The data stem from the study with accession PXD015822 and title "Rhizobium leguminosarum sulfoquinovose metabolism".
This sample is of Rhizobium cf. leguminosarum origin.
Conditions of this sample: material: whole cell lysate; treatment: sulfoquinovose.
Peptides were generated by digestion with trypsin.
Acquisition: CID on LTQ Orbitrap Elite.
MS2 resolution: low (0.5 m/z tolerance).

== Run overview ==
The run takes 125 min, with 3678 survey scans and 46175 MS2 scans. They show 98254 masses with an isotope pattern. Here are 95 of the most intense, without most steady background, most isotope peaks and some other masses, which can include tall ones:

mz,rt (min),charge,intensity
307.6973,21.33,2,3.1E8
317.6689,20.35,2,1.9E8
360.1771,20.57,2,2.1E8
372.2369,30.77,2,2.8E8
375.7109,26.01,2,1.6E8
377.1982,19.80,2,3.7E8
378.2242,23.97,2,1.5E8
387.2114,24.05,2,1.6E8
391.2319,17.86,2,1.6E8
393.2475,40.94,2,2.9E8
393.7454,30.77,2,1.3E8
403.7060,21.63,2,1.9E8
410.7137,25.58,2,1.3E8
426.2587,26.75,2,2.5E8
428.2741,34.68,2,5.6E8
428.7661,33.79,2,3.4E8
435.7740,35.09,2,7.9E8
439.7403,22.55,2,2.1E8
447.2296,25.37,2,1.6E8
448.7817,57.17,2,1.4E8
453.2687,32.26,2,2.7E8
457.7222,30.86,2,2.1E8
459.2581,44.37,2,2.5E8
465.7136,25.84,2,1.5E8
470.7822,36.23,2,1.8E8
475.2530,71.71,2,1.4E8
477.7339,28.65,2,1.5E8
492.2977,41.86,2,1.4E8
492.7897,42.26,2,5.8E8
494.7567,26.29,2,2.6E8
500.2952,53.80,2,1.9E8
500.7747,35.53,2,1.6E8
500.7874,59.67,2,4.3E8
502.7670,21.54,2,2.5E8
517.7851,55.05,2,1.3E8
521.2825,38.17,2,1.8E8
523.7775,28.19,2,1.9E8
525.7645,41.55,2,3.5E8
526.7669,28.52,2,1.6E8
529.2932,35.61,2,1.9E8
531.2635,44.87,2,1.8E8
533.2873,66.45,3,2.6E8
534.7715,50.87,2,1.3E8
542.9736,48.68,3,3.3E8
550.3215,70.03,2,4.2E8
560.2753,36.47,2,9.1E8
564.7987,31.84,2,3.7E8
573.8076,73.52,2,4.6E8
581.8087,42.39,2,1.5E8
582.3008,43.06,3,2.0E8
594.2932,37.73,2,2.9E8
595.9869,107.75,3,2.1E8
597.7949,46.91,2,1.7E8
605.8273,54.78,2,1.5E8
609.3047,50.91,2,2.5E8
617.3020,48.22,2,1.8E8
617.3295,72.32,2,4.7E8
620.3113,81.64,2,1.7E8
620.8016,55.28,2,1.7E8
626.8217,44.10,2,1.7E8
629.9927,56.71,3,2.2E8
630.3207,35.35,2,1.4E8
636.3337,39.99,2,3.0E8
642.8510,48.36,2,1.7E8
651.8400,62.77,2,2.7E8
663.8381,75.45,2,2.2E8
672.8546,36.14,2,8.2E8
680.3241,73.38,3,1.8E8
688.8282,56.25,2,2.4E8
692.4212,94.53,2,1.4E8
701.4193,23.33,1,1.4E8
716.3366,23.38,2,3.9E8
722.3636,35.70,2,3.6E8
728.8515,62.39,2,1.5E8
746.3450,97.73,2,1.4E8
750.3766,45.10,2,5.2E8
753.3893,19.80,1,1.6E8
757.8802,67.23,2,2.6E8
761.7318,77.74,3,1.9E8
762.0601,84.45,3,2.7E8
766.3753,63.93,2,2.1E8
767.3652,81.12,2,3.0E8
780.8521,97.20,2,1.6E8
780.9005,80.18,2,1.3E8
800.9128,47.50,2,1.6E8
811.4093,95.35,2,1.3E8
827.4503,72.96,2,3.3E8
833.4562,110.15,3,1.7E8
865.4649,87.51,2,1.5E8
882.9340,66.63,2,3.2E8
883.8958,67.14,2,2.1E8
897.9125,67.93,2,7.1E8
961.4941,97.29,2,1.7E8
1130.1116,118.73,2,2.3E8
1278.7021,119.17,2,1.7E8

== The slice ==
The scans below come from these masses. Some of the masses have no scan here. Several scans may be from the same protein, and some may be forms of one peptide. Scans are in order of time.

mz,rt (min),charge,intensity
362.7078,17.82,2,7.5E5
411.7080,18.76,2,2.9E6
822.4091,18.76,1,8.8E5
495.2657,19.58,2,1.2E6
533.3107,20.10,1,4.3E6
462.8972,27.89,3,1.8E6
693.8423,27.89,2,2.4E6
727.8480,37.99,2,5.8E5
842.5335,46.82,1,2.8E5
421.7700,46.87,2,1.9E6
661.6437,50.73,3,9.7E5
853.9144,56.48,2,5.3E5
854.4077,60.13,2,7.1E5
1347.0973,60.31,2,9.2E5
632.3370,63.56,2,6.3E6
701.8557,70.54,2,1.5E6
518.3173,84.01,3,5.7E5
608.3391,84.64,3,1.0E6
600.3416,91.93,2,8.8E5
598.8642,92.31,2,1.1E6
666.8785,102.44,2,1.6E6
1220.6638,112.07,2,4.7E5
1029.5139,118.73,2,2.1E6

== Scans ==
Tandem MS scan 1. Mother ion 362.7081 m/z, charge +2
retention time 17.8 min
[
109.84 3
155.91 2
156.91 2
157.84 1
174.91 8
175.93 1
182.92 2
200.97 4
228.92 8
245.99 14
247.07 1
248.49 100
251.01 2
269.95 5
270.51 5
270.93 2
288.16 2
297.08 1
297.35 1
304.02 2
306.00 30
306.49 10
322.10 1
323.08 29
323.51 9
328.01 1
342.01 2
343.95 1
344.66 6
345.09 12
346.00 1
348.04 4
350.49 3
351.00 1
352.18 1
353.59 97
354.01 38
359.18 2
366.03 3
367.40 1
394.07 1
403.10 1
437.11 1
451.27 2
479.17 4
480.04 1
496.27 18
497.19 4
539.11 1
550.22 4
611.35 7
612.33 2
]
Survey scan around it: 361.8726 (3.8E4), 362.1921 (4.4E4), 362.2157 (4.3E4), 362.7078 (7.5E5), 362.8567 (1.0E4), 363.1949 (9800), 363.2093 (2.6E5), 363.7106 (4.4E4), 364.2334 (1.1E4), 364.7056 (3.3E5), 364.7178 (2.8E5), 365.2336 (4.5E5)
Ion assignments: no assignments
Hits: no confident match

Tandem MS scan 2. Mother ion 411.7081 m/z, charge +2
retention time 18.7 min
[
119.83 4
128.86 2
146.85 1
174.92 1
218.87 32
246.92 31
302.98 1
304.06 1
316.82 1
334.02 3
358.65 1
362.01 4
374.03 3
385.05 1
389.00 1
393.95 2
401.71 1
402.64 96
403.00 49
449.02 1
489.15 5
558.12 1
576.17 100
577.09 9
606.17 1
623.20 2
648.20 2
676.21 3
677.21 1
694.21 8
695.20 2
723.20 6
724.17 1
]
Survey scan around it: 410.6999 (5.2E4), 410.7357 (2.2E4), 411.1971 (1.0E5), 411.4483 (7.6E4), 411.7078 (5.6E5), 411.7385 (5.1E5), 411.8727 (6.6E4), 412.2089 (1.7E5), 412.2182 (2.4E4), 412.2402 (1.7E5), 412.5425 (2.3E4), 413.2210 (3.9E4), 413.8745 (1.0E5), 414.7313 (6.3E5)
Ion assignments: 119.83 [imm(F)] | 218.87 [a2] | 246.92 [b2] | 334.02 [b3] | 362.01 [y6++] | 374.03 [y3] | 402.64 [precursor-H2O++] | 449.02 [b4] | 489.15 [y4] | 576.17 [y5] | 577.09 [y5 iso1] | 648.20 [b6] | 723.20 [y6] | 724.17 [y6 iso1]
Hits: {"VFSDAQR": "near certain"}
From: HMP/thiamine-binding protein (HLI17_22940, A0A7Y2R8E6, Rhizobium laguerreae)

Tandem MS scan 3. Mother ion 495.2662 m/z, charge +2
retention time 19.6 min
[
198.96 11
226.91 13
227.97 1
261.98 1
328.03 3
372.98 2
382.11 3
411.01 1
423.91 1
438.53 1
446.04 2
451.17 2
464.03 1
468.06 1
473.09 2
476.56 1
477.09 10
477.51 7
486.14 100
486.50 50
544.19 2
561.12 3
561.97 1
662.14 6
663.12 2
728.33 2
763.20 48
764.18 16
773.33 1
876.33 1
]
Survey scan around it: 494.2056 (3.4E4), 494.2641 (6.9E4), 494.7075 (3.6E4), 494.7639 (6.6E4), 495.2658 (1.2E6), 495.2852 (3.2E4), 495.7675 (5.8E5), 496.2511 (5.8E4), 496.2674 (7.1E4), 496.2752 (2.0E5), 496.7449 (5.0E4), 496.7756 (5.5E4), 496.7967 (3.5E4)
Ion assignments: 198.96 [a2] | 226.91 [b2] | 328.03 [b3] | 372.98 [y7-H2O++] | 382.11 [y7++] | 486.14 [precursor-H2O++] | 561.12 [y5] | 561.97 [y5 iso1] | 662.14 [y6] | 663.12 [y6 iso1] | 763.20 [y7] | 764.18 [y7 iso1]
Hits: {"LLTTDNGQK": "near certain"}
From: Response regulator (A4U53_19745, A0A179BT48, Rhizobium leguminosarum)

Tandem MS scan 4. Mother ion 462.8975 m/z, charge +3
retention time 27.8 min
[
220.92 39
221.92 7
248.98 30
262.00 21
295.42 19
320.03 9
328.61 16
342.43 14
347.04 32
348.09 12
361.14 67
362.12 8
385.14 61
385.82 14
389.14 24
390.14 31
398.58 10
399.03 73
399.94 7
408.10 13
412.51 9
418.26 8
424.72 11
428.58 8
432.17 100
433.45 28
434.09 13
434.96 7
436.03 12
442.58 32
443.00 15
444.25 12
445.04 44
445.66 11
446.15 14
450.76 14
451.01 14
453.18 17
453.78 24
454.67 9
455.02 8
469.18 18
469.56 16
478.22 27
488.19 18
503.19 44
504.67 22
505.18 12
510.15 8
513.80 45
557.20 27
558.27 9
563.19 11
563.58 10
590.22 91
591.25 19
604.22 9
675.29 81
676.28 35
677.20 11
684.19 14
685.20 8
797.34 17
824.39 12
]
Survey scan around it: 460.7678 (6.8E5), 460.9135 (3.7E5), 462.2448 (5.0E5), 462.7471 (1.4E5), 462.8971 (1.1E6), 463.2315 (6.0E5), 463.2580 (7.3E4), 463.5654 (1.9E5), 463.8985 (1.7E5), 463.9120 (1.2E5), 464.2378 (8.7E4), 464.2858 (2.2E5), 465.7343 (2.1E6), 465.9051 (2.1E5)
Ion assignments: 262.00 [y2] | 361.14 [y3] | 362.12 [y3 iso1] | 390.14 [b7-H2O++] | 399.03 [b7++] | 432.17 [y4] | 442.58 [b8++] | 478.22 [b9++] | 503.19 [y5] | 513.80 [b10++] | 563.19 [b11++] | 590.22 [y6] | 591.25 [y6 iso1] | 684.19 [b6] | 685.20 [b6 iso1] | 797.34 [b7]
Hits: {"TGEHC[+57.0215]VLSAAVSR": "near certain"}
From: HMP/thiamine-binding protein (HLI17_22940, A0A7Y2R8E6, Rhizobium laguerreae)

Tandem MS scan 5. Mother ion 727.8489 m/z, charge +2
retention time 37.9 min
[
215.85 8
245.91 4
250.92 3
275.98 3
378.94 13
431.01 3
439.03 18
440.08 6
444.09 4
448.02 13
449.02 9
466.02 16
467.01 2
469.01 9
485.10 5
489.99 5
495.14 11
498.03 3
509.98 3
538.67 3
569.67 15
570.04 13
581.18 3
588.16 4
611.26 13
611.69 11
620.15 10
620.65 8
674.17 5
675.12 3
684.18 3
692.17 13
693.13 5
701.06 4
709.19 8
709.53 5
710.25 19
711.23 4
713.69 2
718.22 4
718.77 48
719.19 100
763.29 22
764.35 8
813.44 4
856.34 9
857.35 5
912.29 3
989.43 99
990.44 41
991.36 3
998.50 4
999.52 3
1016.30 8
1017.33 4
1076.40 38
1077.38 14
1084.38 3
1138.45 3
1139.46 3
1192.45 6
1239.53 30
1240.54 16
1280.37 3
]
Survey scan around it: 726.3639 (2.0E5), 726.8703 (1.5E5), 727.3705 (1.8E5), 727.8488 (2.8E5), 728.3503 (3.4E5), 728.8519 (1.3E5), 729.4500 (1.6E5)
Ion assignments: 215.85 [b2] | 275.98 [y2] | 378.94 [b3] | 439.03 [y3] | 440.08 [y3 iso1] | 448.02 [b4-H2O] | 466.02 [b4] | 467.01 [b4 iso1] | 495.14 [y8++] | 538.67 [y9++] | 611.26 [y10-H2O++] | 620.15 [y10++] | 674.17 [b6-H2O] | 684.18 [y11++] | 692.17 [b6] | 693.13 [b6 iso1] | 719.19 [precursor-H2O++] | 763.29 [y6] | 764.35 [y6 iso1] | 989.43 [y8] | 990.44 [y8 iso1] | 1016.30 [b9] | 1017.33 [b9 iso1] | 1076.40 [y9] | 1077.38 [y9 iso1] | 1239.53 [y10] | 1240.54 [y10 iso1] | 1280.37 [b11]
Hits: {"SQYSPEPNIYTR": "near certain"}
From: Palmitoyl-protein thioesterase ABHD10, mitochondrial (GR257_07635, A0A7K3VC40, Rhizobium leguminosarum)

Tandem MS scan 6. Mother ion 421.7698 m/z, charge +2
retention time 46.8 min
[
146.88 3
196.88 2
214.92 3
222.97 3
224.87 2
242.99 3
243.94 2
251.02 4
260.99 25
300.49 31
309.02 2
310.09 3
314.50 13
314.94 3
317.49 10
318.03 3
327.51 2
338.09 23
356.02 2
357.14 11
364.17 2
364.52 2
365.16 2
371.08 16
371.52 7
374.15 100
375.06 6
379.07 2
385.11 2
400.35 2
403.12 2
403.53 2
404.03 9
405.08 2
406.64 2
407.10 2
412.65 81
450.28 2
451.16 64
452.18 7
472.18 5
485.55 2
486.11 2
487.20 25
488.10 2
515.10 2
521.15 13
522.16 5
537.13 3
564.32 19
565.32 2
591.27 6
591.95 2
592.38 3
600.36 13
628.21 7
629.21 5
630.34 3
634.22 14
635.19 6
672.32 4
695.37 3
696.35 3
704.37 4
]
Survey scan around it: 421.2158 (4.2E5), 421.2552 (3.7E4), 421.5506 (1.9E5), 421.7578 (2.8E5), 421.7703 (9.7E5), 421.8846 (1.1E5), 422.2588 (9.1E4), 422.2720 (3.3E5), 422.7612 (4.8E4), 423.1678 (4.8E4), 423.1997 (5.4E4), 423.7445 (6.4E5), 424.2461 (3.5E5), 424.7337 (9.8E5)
Ion assignments: 146.88 [y1] | 260.99 [y2] | 300.49 [y5++] | 338.09 [b3-H2O] | 357.14 [y3-NH3 or y6++] | 374.15 [y3] | 375.06 [y3 iso1] | 412.65 [precursor-H2O++] | 451.16 [b4-H2O] | 452.18 [b4-H2O iso1] | 487.20 [y4] | 488.10 [y4 iso1] | 564.32 [b5-H2O] | 565.32 [b5-H2O iso1] | 600.36 [y5]
Hits: {"ELLIINK": "very likely"}
From: Phosphate ABC transporter permease (A4U53_21485, A0A179BSJ5, Rhizobium leguminosarum)

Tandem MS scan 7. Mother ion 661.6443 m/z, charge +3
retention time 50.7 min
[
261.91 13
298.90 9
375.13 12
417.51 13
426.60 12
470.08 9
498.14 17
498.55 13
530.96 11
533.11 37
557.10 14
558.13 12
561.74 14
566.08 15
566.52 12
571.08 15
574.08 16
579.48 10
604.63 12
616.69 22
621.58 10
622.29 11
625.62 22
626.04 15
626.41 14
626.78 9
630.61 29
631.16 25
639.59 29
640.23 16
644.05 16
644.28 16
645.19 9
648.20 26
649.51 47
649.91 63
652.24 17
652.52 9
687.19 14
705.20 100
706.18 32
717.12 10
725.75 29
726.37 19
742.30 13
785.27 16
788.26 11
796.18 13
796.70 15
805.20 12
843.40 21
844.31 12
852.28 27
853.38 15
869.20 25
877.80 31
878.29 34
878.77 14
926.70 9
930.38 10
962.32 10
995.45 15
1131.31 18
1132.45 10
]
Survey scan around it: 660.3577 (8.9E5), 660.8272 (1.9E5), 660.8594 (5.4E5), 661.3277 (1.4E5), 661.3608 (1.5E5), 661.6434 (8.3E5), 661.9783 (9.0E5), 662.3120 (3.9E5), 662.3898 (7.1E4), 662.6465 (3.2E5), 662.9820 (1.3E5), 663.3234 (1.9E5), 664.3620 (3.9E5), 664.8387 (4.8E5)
Ion assignments: 261.91 [y2] | 375.13 [y3] | 426.60 [y8++] | 470.08 [y9++] | 498.55 [y10++] | 533.11 [y5] | 566.08 [b12++] | 639.59 [b13++] | 648.20 [y6] | 687.19 [y7-H2O] | 705.20 [y7] | 706.18 [y7 iso1] | 725.75 [b15++] | 805.20 [b17++] | 852.28 [y8] | 853.38 [y8 iso1] | 878.29 [y18++] | 930.38 [b9] | 1131.31 [b12] | 1132.45 [b12 iso1]
Hits: {"LDYSGHGLSGGSFGDGTISR": "near certain"}
From: Palmitoyl-protein thioesterase ABHD10, mitochondrial (GR257_07635, A0A7K3VC40, Rhizobium leguminosarum)

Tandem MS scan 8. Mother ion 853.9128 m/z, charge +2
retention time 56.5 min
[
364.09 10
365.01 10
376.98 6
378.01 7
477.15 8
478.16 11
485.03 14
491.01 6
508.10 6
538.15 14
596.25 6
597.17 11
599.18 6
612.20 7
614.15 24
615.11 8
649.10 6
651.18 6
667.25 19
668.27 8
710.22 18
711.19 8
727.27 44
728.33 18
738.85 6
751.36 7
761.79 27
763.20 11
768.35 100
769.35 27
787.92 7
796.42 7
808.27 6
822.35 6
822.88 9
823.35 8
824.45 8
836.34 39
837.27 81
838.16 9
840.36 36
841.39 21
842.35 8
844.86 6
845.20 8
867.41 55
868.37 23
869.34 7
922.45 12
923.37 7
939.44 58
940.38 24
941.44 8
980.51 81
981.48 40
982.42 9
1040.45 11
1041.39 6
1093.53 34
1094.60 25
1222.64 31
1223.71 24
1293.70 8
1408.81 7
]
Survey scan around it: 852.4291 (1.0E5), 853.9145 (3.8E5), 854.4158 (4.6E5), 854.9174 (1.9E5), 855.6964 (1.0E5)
Ion assignments: 485.03 [b5] | 538.15 [y5] | 596.25 [b6-H2O] | 597.17 [b6-NH3] | 614.15 [b6] | 615.11 [b6 iso1] | 667.25 [y6] | 668.27 [y6 iso1] | 710.22 [b7-NH3] | 711.19 [b7-NH3 iso1] | 727.27 [b7] | 728.33 [b7 iso1] | 738.85 [y14-H2O++] | 751.36 [y7-NH3] | 768.35 [y7] | 769.35 [y7 iso1] | 796.42 [y15++] | 822.35 [b8-H2O] | 823.35 [b8-NH3] | 840.36 [b8] | 841.39 [b8 iso1] | 844.86 [precursor-H2O++] | 867.41 [y8] | 868.37 [y8 iso1] | 922.45 [b9-NH3] | 923.37 [b9-NH3 iso1] | 939.44 [b9] | 940.38 [b9 iso1] | 980.51 [y9] | 981.48 [y9 iso1] | 1040.45 [b10] | 1041.39 [b10 iso1] | 1093.53 [y10] | 1094.60 [y10 iso1] | 1222.64 [y11] | 1223.71 [y11 iso1] | 1293.70 [y12]
Hits: {"DPSNAEILVTENGGYK": "near certain"}
From: Response regulator (A4U53_19745, A0A179BT48, Rhizobium leguminosarum)

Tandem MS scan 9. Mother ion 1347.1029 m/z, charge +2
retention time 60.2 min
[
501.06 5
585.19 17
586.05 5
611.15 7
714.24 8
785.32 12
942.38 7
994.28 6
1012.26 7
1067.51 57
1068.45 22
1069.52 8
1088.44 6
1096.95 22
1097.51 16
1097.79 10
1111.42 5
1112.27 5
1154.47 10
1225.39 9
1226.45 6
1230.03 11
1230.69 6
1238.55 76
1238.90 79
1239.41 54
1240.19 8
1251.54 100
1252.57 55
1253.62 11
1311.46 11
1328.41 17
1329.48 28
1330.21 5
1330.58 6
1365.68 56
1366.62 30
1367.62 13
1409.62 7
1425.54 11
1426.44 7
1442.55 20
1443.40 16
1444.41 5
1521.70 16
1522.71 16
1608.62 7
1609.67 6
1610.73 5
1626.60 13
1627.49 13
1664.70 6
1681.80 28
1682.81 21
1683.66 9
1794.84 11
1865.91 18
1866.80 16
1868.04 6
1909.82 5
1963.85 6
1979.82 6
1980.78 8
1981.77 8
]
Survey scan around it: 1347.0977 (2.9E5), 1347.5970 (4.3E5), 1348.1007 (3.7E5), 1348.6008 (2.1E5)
Ion assignments: 501.06 [b5] | 585.19 [y5] | 586.05 [y5 iso1] | 714.24 [y6] | 785.32 [y7] | 994.28 [b10-H2O] | 1012.26 [b10] | 1067.51 [y10] | 1068.45 [y10 iso1] | 1096.95 [y21++] | 1154.47 [y11 or b11-H2O] | 1238.90 [y24++] | 1251.54 [y12] | 1252.57 [y12 iso1] | 1328.41 [b13] | 1365.68 [y13] | 1366.62 [y13 iso1] | 1425.54 [b14-NH3] | 1426.44 [b14-NH3 iso1] | 1442.55 [b14] | 1443.40 [b14 iso1] | 1521.70 [y15] | 1608.62 [b16-H2O] | 1626.60 [b16] | 1627.49 [b16 iso1] | 1664.70 [y16-NH3] | 1681.80 [y16] | 1682.81 [y16 iso1] | 1794.84 [y17] | 1865.91 [y18] | 1866.80 [y18 iso1] | 1963.85 [y19-NH3] | 1979.82 [b20] | 1980.78 [y19] | 1981.77 [y19 iso1]
Hits: {"GC[+57.0215]PGEPDDAIC[+57.0215]GVNPSPGQAEPLAER": "near certain"}
From: HMP/thiamine-binding protein (HLI17_22940, A0A7Y2R8E6, Rhizobium laguerreae)

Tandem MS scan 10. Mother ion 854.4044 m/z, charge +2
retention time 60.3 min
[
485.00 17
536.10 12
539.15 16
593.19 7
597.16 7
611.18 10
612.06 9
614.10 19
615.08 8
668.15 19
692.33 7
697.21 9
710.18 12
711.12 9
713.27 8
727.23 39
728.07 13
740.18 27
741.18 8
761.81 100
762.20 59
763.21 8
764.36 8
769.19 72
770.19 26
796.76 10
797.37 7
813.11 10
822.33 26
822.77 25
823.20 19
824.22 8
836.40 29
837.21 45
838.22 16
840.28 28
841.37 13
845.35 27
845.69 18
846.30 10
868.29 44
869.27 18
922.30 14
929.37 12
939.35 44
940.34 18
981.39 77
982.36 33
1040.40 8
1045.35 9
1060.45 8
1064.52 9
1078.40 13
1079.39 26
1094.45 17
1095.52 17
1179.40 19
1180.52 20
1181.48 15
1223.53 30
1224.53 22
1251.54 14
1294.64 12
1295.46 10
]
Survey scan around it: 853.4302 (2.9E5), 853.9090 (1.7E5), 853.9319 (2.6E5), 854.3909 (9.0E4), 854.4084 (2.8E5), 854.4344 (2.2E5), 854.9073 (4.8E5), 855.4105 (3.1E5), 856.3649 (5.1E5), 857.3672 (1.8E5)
Against scan 8, this peptide measures about 0.98 Da heavier. The peaks in common include scan 8's b5, b6, b7, b8, b9, b10 and y15++.
Ion assignments: 485.00 [b5] | 539.15 [y5] | 597.16 [b6-NH3] | 614.10 [b6] | 615.08 [b6 iso1] | 668.15 [y6] | 710.18 [b7-NH3] | 727.23 [b7] | 728.07 [b7 iso1] | 769.19 [y7] | 770.19 [y7 iso1] | 796.76 [y15++] | 822.33 [b8-H2O] | 840.28 [b8] | 841.37 [b8 iso1] | 845.35 [precursor-H2O++] | 868.29 [y8] | 869.27 [y8 iso1] | 922.30 [b9-NH3] | 939.35 [b9] | 940.34 [b9 iso1] | 981.39 [y9] | 982.36 [y9 iso1] | 1040.40 [b10] | 1094.45 [y10] | 1223.53 [y11] | 1224.53 [y11 iso1] | 1294.64 [y12] | 1295.46 [y12 iso1]
Hits: {"DPSNAEILVTEN[+0.9840]GGYK": "very likely"}
From: Response regulator (A4U53_19745, A0A179BT48, Rhizobium leguminosarum)

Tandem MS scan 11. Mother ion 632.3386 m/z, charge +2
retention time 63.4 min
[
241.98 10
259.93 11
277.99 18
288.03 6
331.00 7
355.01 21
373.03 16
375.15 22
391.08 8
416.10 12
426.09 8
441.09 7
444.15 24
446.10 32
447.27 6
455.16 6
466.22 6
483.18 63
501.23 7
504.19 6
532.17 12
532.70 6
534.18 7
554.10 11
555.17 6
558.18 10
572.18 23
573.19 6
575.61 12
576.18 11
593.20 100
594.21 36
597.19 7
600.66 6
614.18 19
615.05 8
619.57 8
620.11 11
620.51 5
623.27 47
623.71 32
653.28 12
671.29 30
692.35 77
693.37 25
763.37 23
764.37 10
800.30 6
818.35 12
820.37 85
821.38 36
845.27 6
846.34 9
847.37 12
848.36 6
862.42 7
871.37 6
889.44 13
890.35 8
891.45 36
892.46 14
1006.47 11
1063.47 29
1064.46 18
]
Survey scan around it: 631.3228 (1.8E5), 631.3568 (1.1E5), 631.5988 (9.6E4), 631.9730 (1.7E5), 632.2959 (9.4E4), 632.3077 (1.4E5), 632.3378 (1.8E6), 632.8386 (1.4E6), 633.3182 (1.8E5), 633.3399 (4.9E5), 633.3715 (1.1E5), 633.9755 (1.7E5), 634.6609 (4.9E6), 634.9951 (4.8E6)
Ion assignments: 355.01 [b4-H2O] | 373.03 [b4] | 375.15 [y3] | 416.10 [a5] | 426.09 [b5-H2O] | 444.15 [b5] | 446.10 [y4] | 447.27 [y4 iso1] | 483.18 [b6-H2O] | 501.23 [b6] | 532.17 [y11++] | 554.10 [b7-H2O] | 572.18 [b7] | 573.19 [b7 iso1] | 576.18 [y5-NH3 or y12++] | 593.20 [y5] | 594.21 [y5 iso1] | 623.27 [precursor-H2O++] | 653.28 [b8-H2O] | 671.29 [b8] | 692.35 [y6] | 693.37 [y6 iso1] | 763.37 [y7] | 764.37 [y7 iso1] | 800.30 [b9-H2O] | 818.35 [b9] | 820.37 [y8] | 821.38 [y8 iso1] | 871.37 [b10-H2O] | 889.44 [b10] | 890.35 [b10 iso1] | 891.45 [y9] | 892.46 [y9 iso1] | 1006.47 [y10] | 1063.47 [y11] | 1064.46 [y11 iso1]
Hits: {"LSGDAGAVFATVR": "near certain"}
From: HMP/thiamine-binding protein (HLI17_22940, A0A7Y2R8E6, Rhizobium laguerreae)

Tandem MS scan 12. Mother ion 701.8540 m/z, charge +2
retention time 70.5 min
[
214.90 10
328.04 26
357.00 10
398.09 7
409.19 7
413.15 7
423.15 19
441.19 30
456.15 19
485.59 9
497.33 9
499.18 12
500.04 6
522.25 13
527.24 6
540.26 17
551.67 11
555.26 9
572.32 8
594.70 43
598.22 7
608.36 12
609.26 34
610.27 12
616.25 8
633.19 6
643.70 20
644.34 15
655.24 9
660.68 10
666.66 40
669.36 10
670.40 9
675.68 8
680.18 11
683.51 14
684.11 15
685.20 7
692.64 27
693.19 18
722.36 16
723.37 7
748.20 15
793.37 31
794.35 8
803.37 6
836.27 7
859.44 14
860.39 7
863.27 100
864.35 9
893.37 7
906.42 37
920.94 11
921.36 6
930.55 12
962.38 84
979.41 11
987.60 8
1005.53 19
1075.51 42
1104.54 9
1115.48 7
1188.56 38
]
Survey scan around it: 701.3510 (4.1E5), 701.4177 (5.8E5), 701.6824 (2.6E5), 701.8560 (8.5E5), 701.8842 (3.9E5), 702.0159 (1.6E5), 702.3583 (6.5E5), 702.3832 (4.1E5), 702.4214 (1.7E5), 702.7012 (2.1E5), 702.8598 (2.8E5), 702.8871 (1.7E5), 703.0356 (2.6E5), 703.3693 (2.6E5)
Ion assignments: 328.04 [b3] | 413.15 [a4] | 423.15 [b4-H2O or y7-H2O++] | 441.19 [b4] | 522.25 [b5-H2O] | 540.26 [b5] | 594.70 [y10++] | 616.25 [y5-NH3] | 633.19 [y5] | 655.24 [b6] | 692.64 [precursor-H2O++] | 748.20 [y6] | 863.27 [y7] | 864.35 [y7 iso1] | 962.38 [y8] | 1075.51 [y9] | 1115.48 [b10] | 1188.56 [y10]
Hits: {"TILLVDDDDDLR": "near certain"}
From: Response regulator (A4U53_19745, A0A179BT48, Rhizobium leguminosarum)

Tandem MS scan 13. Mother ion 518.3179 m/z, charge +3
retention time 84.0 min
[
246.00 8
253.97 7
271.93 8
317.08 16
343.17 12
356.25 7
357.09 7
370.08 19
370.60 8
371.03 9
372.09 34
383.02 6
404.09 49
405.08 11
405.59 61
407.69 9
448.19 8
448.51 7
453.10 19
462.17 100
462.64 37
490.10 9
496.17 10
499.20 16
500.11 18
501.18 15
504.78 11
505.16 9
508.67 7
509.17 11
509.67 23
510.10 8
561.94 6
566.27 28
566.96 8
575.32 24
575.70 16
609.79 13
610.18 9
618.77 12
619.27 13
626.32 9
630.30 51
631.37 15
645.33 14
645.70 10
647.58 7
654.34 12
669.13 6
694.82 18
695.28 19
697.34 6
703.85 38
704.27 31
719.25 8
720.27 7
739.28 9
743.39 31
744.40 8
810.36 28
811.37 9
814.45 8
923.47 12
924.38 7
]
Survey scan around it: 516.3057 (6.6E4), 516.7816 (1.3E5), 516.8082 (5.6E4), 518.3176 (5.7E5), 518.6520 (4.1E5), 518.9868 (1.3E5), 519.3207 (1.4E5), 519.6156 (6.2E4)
Ion assignments: 246.00 [y2] | 317.08 [y3] | 370.08 [b7++] | 372.09 [y7++] | 404.09 [y4] | 405.08 [y4 iso1] | 405.59 [b8++] | 407.69 [y8++] | 462.17 [b9++] | 499.20 [y5-H2O] | 509.67 [b10-H2O++] | 566.27 [b11-H2O++] | 575.32 [b11++] | 609.79 [b12-H2O++] | 619.27 [b12++] | 626.32 [b6] | 630.30 [y6] | 631.37 [y6 iso1] | 645.33 [b13-H2O++] | 654.34 [b13++] | 694.82 [b14-H2O++] | 703.85 [b14++] | 739.28 [b7] | 743.39 [y7] | 744.40 [y7 iso1] | 810.36 [b8] | 811.37 [b8 iso1] | 814.45 [y8] | 923.47 [b9] | 924.38 [b9 iso1]
Hits: {"LSRPGDIALLLSAVK": "likely", "LSRPGDIALLISAVK": "long shot"}
The I/L forms fit the peaks equally well.
From: Palmitoyl-protein thioesterase ABHD10, mitochondrial (GR257_07635, A0A7K3VC40, Rhizobium leguminosarum)

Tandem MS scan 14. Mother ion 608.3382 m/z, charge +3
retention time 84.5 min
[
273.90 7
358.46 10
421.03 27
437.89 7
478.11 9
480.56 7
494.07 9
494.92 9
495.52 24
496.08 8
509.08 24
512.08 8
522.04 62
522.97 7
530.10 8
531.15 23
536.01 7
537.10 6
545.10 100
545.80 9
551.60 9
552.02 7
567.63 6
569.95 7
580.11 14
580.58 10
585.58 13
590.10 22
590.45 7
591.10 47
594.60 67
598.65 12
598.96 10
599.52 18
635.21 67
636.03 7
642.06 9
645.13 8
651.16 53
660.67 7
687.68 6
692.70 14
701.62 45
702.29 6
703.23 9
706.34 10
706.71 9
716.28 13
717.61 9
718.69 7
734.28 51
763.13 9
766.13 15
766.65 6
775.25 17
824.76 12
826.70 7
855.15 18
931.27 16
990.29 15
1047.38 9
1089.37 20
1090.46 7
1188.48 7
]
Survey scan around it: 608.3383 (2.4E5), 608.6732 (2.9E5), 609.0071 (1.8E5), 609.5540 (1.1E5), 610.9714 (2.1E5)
Ion assignments: 273.90 [y2] | 421.03 [y3] | 495.52 [b9++] | 522.04 [y4] | 522.97 [y4 iso1] | 545.10 [b10++] | 567.63 [y10++] | 594.60 [b11++] | 635.21 [y5] | 636.03 [y5 iso1] | 651.16 [b12++] | 692.70 [b13-H2O++] | 701.62 [b13++] | 716.28 [y6-H2O] | 734.28 [y6] | 775.25 [b14++] | 824.76 [b15++] | 855.15 [y15++] | 990.29 [b9] | 1089.37 [b10] | 1090.46 [b10 iso1] | 1188.48 [b11]
Hits: {"LVEHLPADDVVLTFVR": "near certain"}
From: Palmitoyl-protein thioesterase ABHD10, mitochondrial (GR257_07635, A0A7K3VC40, Rhizobium leguminosarum)

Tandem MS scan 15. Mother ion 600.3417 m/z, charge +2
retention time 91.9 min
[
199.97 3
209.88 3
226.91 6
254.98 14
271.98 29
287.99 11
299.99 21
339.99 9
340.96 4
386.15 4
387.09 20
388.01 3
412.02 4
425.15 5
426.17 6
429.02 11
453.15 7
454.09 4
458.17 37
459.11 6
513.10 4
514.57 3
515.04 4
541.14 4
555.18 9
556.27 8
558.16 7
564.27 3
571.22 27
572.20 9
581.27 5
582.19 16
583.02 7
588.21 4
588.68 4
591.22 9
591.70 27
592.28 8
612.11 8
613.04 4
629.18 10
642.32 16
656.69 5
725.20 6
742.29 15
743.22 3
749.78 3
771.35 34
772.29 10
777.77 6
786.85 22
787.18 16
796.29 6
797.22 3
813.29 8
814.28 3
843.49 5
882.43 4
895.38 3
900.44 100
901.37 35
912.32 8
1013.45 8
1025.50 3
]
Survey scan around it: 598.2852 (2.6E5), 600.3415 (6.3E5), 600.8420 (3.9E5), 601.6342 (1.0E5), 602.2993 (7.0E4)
Ion assignments: 271.98 [a2] | 287.99 [y2] | 299.99 [b2] | 386.15 [y7++] | 387.09 [y3] | 388.01 [y3 iso1] | 429.02 [b3] | 458.17 [y4] | 459.11 [y4 iso1] | 558.16 [b4] | 571.22 [y5] | 572.20 [y5 iso1] | 591.22 [precursor-H2O++] | 629.18 [b5] | 642.32 [y6] | 742.29 [b6] | 743.22 [b6 iso1] | 771.35 [y7] | 772.29 [y7 iso1] | 813.29 [b7] | 814.28 [b7 iso1] | 882.43 [y8-H2O] | 900.44 [y8] | 901.37 [y8 iso1] | 912.32 [b8] | 1013.45 [y9] | 1025.50 [b9]
Hits: {"WLEEALAVIR": "near certain"}
From: Palmitoyl-protein thioesterase ABHD10, mitochondrial (GR257_07635, A0A7K3VC40, Rhizobium leguminosarum)

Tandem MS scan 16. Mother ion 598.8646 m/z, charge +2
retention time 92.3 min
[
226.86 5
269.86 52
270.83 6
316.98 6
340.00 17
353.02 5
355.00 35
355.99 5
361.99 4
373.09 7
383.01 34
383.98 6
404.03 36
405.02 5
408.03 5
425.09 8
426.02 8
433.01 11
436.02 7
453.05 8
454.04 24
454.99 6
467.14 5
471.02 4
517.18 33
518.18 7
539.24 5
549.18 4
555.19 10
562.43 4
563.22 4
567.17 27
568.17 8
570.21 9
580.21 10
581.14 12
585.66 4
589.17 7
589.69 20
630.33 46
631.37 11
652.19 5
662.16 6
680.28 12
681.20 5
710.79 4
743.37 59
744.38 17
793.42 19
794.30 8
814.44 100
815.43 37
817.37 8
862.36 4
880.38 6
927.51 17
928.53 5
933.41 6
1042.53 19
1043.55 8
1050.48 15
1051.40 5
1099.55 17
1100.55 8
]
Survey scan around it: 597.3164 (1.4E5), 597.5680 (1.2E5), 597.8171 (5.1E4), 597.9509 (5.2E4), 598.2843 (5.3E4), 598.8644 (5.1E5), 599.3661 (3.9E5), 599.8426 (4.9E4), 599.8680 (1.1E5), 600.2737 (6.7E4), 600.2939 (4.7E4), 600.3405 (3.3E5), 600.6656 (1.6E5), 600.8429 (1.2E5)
Ion assignments: 269.86 [b3] | 316.98 [y3] | 355.00 [a4] | 383.01 [b4] | 383.98 [b4 iso1] | 404.03 [y4] | 405.02 [y4 iso1] | 436.02 [b5-H2O] | 454.04 [b5] | 454.99 [b5 iso1] | 517.18 [y5] | 518.18 [y5 iso1] | 539.24 [a6] | 549.18 [b6-H2O] | 567.17 [b6] | 568.17 [b6 iso1] | 589.69 [precursor-H2O++] | 630.33 [y6] | 631.37 [y6 iso1] | 680.28 [b7] | 681.20 [b7 iso1] | 743.37 [y7] | 744.38 [y7 iso1] | 793.42 [b8] | 794.30 [b8 iso1] | 814.44 [y8] | 815.43 [y8 iso1] | 862.36 [b9-H2O] | 880.38 [b9] | 927.51 [y9] | 928.53 [y9 iso1] | 933.41 [b10-H2O] | 1042.53 [y10] | 1043.55 [y10 iso1] | 1050.48 [b11] | 1051.40 [b11 iso1] | 1099.55 [y11] | 1100.55 [y11 iso1]
Hits: {"PGDIALLLSAVK": "toss-up", "PGDIALLISAVK": "toss-up"}
The I/L forms fit the peaks equally well.
From: Palmitoyl-protein thioesterase ABHD10, mitochondrial (GR257_07635, A0A7K3VC40, Rhizobium leguminosarum)

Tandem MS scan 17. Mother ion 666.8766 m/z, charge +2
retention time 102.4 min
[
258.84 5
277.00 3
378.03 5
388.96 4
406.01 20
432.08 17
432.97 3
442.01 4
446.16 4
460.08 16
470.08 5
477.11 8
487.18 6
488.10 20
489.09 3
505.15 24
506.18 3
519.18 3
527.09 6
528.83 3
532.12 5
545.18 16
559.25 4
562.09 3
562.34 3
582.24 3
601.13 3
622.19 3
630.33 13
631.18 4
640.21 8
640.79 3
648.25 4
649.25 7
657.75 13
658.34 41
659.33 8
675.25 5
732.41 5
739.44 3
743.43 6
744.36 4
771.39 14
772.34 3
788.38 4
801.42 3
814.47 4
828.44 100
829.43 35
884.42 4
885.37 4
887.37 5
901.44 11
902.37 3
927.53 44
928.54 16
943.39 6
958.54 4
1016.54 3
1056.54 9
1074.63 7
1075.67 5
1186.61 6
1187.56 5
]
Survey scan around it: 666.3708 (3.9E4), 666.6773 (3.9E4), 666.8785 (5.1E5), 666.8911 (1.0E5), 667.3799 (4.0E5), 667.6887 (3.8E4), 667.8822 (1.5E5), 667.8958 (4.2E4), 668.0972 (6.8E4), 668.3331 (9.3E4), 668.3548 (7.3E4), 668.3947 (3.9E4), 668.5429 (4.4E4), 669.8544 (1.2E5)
Ion assignments: 378.03 [a4] | 406.01 [b4] | 432.08 [y4] | 432.97 [y4 iso1] | 477.11 [a5] | 487.18 [b5-H2O] | 488.10 [b5-NH3] | 489.09 [b5-NH3 iso1] | 505.15 [b5] | 506.18 [b5 iso1] | 545.18 [y5 or b6-NH3] | 562.09 [b6] | 657.75 [precursor-H2O++] | 658.34 [y6] | 659.33 [y6 iso1] | 675.25 [b7] | 771.39 [y7] | 772.34 [y7 iso1] | 788.38 [b8] | 828.44 [y8] | 829.43 [y8 iso1] | 884.42 [b9-NH3] | 901.44 [b9] | 902.37 [b9 iso1] | 927.53 [y9] | 928.54 [y9 iso1] | 1016.54 [b10] | 1056.54 [y10-H2O] | 1074.63 [y10] | 1075.67 [y10 iso1] | 1186.61 [b12] | 1187.56 [b12 iso1]
Hits: {"SGNFVGIILDAVK": "near certain"}
From: HMP/thiamine-binding protein (HLI17_22940, A0A7Y2R8E6, Rhizobium laguerreae)

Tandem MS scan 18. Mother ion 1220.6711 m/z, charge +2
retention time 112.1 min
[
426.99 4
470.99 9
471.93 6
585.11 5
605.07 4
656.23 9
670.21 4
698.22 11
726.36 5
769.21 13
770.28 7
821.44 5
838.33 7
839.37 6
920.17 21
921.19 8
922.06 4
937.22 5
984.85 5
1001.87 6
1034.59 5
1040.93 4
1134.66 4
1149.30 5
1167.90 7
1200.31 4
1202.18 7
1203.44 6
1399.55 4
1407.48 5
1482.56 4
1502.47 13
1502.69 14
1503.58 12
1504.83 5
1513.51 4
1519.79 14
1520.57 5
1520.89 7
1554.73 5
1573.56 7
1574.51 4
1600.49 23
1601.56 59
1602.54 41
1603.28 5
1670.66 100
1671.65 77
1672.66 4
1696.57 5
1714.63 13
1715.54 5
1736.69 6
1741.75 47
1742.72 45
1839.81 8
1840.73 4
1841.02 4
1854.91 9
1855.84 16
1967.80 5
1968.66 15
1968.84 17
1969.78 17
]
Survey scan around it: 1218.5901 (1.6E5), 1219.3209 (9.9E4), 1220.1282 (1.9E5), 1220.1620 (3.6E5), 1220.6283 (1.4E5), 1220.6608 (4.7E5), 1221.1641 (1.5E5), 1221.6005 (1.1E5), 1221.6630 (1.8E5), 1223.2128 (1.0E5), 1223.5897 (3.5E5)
Ion assignments: 470.99 [y4] | 585.11 [b6] | 670.21 [a7] | 698.22 [b7] | 769.21 [b8] | 770.28 [b8 iso1] | 838.33 [a9] | 1034.59 [b11] | 1149.30 [b12] | 1502.69 [y13] | 1503.58 [y13 iso1] | 1573.56 [y14] | 1574.51 [y14 iso1] | 1670.66 [y15] | 1671.65 [y15 iso1] | 1741.75 [y16] | 1742.72 [y16 iso1] | 1839.81 [b18] | 1840.73 [b18 iso1] | 1854.91 [y17] | 1967.80 [y18] | 1968.84 [b19] | 1969.78 [b19 iso1]
Hits: {"LAGMVLIAPAPDFTSELIEPNLK isolated at M+1": "likely"}
From: Palmitoyl-protein thioesterase ABHD10, mitochondrial (GR257_07635, A0A7K3VC40, Rhizobium leguminosarum), if the peptide is right

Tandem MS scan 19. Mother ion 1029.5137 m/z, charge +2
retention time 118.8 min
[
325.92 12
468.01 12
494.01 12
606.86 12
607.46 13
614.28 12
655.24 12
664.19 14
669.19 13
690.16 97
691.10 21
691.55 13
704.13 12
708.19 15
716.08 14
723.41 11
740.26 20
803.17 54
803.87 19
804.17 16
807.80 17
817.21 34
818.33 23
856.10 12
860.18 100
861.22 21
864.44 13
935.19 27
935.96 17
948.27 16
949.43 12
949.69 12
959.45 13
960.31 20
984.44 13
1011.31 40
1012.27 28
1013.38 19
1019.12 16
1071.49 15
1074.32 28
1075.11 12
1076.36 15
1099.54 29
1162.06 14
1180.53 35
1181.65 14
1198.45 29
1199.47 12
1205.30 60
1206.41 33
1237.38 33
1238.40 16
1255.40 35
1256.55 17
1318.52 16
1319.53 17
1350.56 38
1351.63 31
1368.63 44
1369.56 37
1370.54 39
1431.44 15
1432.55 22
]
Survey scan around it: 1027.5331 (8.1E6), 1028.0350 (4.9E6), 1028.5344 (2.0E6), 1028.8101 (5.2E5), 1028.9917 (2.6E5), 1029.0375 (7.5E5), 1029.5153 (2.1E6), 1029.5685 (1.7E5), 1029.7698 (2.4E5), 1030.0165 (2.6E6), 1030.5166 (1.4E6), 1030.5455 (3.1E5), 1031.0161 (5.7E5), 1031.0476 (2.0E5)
Ion assignments: 690.16 [y6] | 691.10 [y6 iso1] | 740.26 [b7] | 803.17 [y7] | 860.18 [y8] | 861.22 [y8 iso1] | 959.45 [y9] | 984.44 [b9] | 1074.32 [y10] | 1099.54 [b10] | 1180.53 [b11-H2O] | 1181.65 [b11-H2O iso1] | 1198.45 [b11] | 1199.47 [b11 iso1] | 1205.30 [y11] | 1206.41 [y11 iso1] | 1255.40 [b12] | 1256.55 [b12 iso1] | 1318.52 [y12] | 1319.53 [y12 iso1] | 1350.56 [b13-H2O] | 1351.63 [b13-H2O iso1] | 1368.63 [b13] | 1369.56 [b13 iso1] | 1431.44 [y13]
Hits: {"STPIDLLIMDVGLPDMDGR": "near certain"}
From: Response regulator (A4U53_19745, A0A179BT48, Rhizobium leguminosarum)

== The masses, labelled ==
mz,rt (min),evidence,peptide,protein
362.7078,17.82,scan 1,unknown,-
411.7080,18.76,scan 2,VFSDAQR,HMP/thiamine-binding protein (A0A7Y2R8E6)
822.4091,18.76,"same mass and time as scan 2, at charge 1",VFSDAQR,HMP/thiamine-binding protein (A0A7Y2R8E6)
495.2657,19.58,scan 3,LLTTDNGQK,Response regulator (A0A179BT48)
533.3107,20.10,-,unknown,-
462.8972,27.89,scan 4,TGEHC[+57.0215]VLSAAVSR,HMP/thiamine-binding protein (A0A7Y2R8E6)
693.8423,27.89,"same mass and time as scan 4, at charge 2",TGEHC[+57.0215]VLSAAVSR,HMP/thiamine-binding protein (A0A7Y2R8E6)
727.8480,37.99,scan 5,SQYSPEPNIYTR,"Palmitoyl-protein thioesterase ABHD10, mitochondrial (A0A7K3VC40)"
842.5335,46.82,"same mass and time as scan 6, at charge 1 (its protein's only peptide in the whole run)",ELLIINK,Phosphate ABC transporter permease (A0A179BSJ5) (rests on one peptide)
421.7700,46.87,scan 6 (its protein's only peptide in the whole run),ELLIINK,Phosphate ABC transporter permease (A0A179BSJ5) (rests on one peptide)
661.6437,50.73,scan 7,LDYSGHGLSGGSFGDGTISR,"Palmitoyl-protein thioesterase ABHD10, mitochondrial (A0A7K3VC40)"
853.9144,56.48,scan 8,DPSNAEILVTENGGYK,Response regulator (A0A179BT48)
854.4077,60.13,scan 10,DPSNAEILVTEN[+0.9840]GGYK,Response regulator (A0A179BT48)
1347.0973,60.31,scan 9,GC[+57.0215]PGEPDDAIC[+57.0215]GVNPSPGQAEPLAER,HMP/thiamine-binding protein (A0A7Y2R8E6)
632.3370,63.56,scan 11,LSGDAGAVFATVR,HMP/thiamine-binding protein (A0A7Y2R8E6)
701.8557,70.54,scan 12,TILLVDDDDDLR,Response regulator (A0A179BT48)
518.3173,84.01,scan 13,LSRPGDIALLLSAVK (I or L uncertain),"Palmitoyl-protein thioesterase ABHD10, mitochondrial (A0A7K3VC40)"
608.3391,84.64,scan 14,LVEHLPADDVVLTFVR,"Palmitoyl-protein thioesterase ABHD10, mitochondrial (A0A7K3VC40)"
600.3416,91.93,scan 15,WLEEALAVIR,"Palmitoyl-protein thioesterase ABHD10, mitochondrial (A0A7K3VC40)"
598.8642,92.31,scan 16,PGDIALLLSAVK (I or L uncertain),"Palmitoyl-protein thioesterase ABHD10, mitochondrial (A0A7K3VC40)"
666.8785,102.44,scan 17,SGNFVGIILDAVK,HMP/thiamine-binding protein (A0A7Y2R8E6)
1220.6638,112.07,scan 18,LAGMVLIAPAPDFTSELIEPNLK isolated at M+1 (uncertain),"Palmitoyl-protein thioesterase ABHD10, mitochondrial (A0A7K3VC40), if the peptide is right"
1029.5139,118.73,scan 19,STPIDLLIMDVGLPDMDGR,Response regulator (A0A179BT48)

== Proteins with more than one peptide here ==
- Scans 2, 4, 9, 11 and 17: 5 peptides of HMP/thiamine-binding protein (HLI17_22940, A0A7Y2R8E6, Rhizobium laguerreae). These scans cover residues 13-25, 66-104, 163-175 and 202-208 of its 210 residues.
- Scans 3, 8, 10, 12 and 19: 4 peptides of Response regulator (A4U53_19745, A0A179BT48, Rhizobium leguminosarum). These scans cover residues 5-16, 46-64, 144-152 and 209-224 of its 227 residues.
- Scans 5, 7, 13, 14, 15 and 16: 6 peptides of Palmitoyl-protein thioesterase ABHD10, mitochondrial (GR257_07635, A0A7K3VC40, Rhizobium leguminosarum). These scans cover residues 72-101, 179-190, 231-246 and 252-266 of its 279 residues. Scan 18 may belong here too.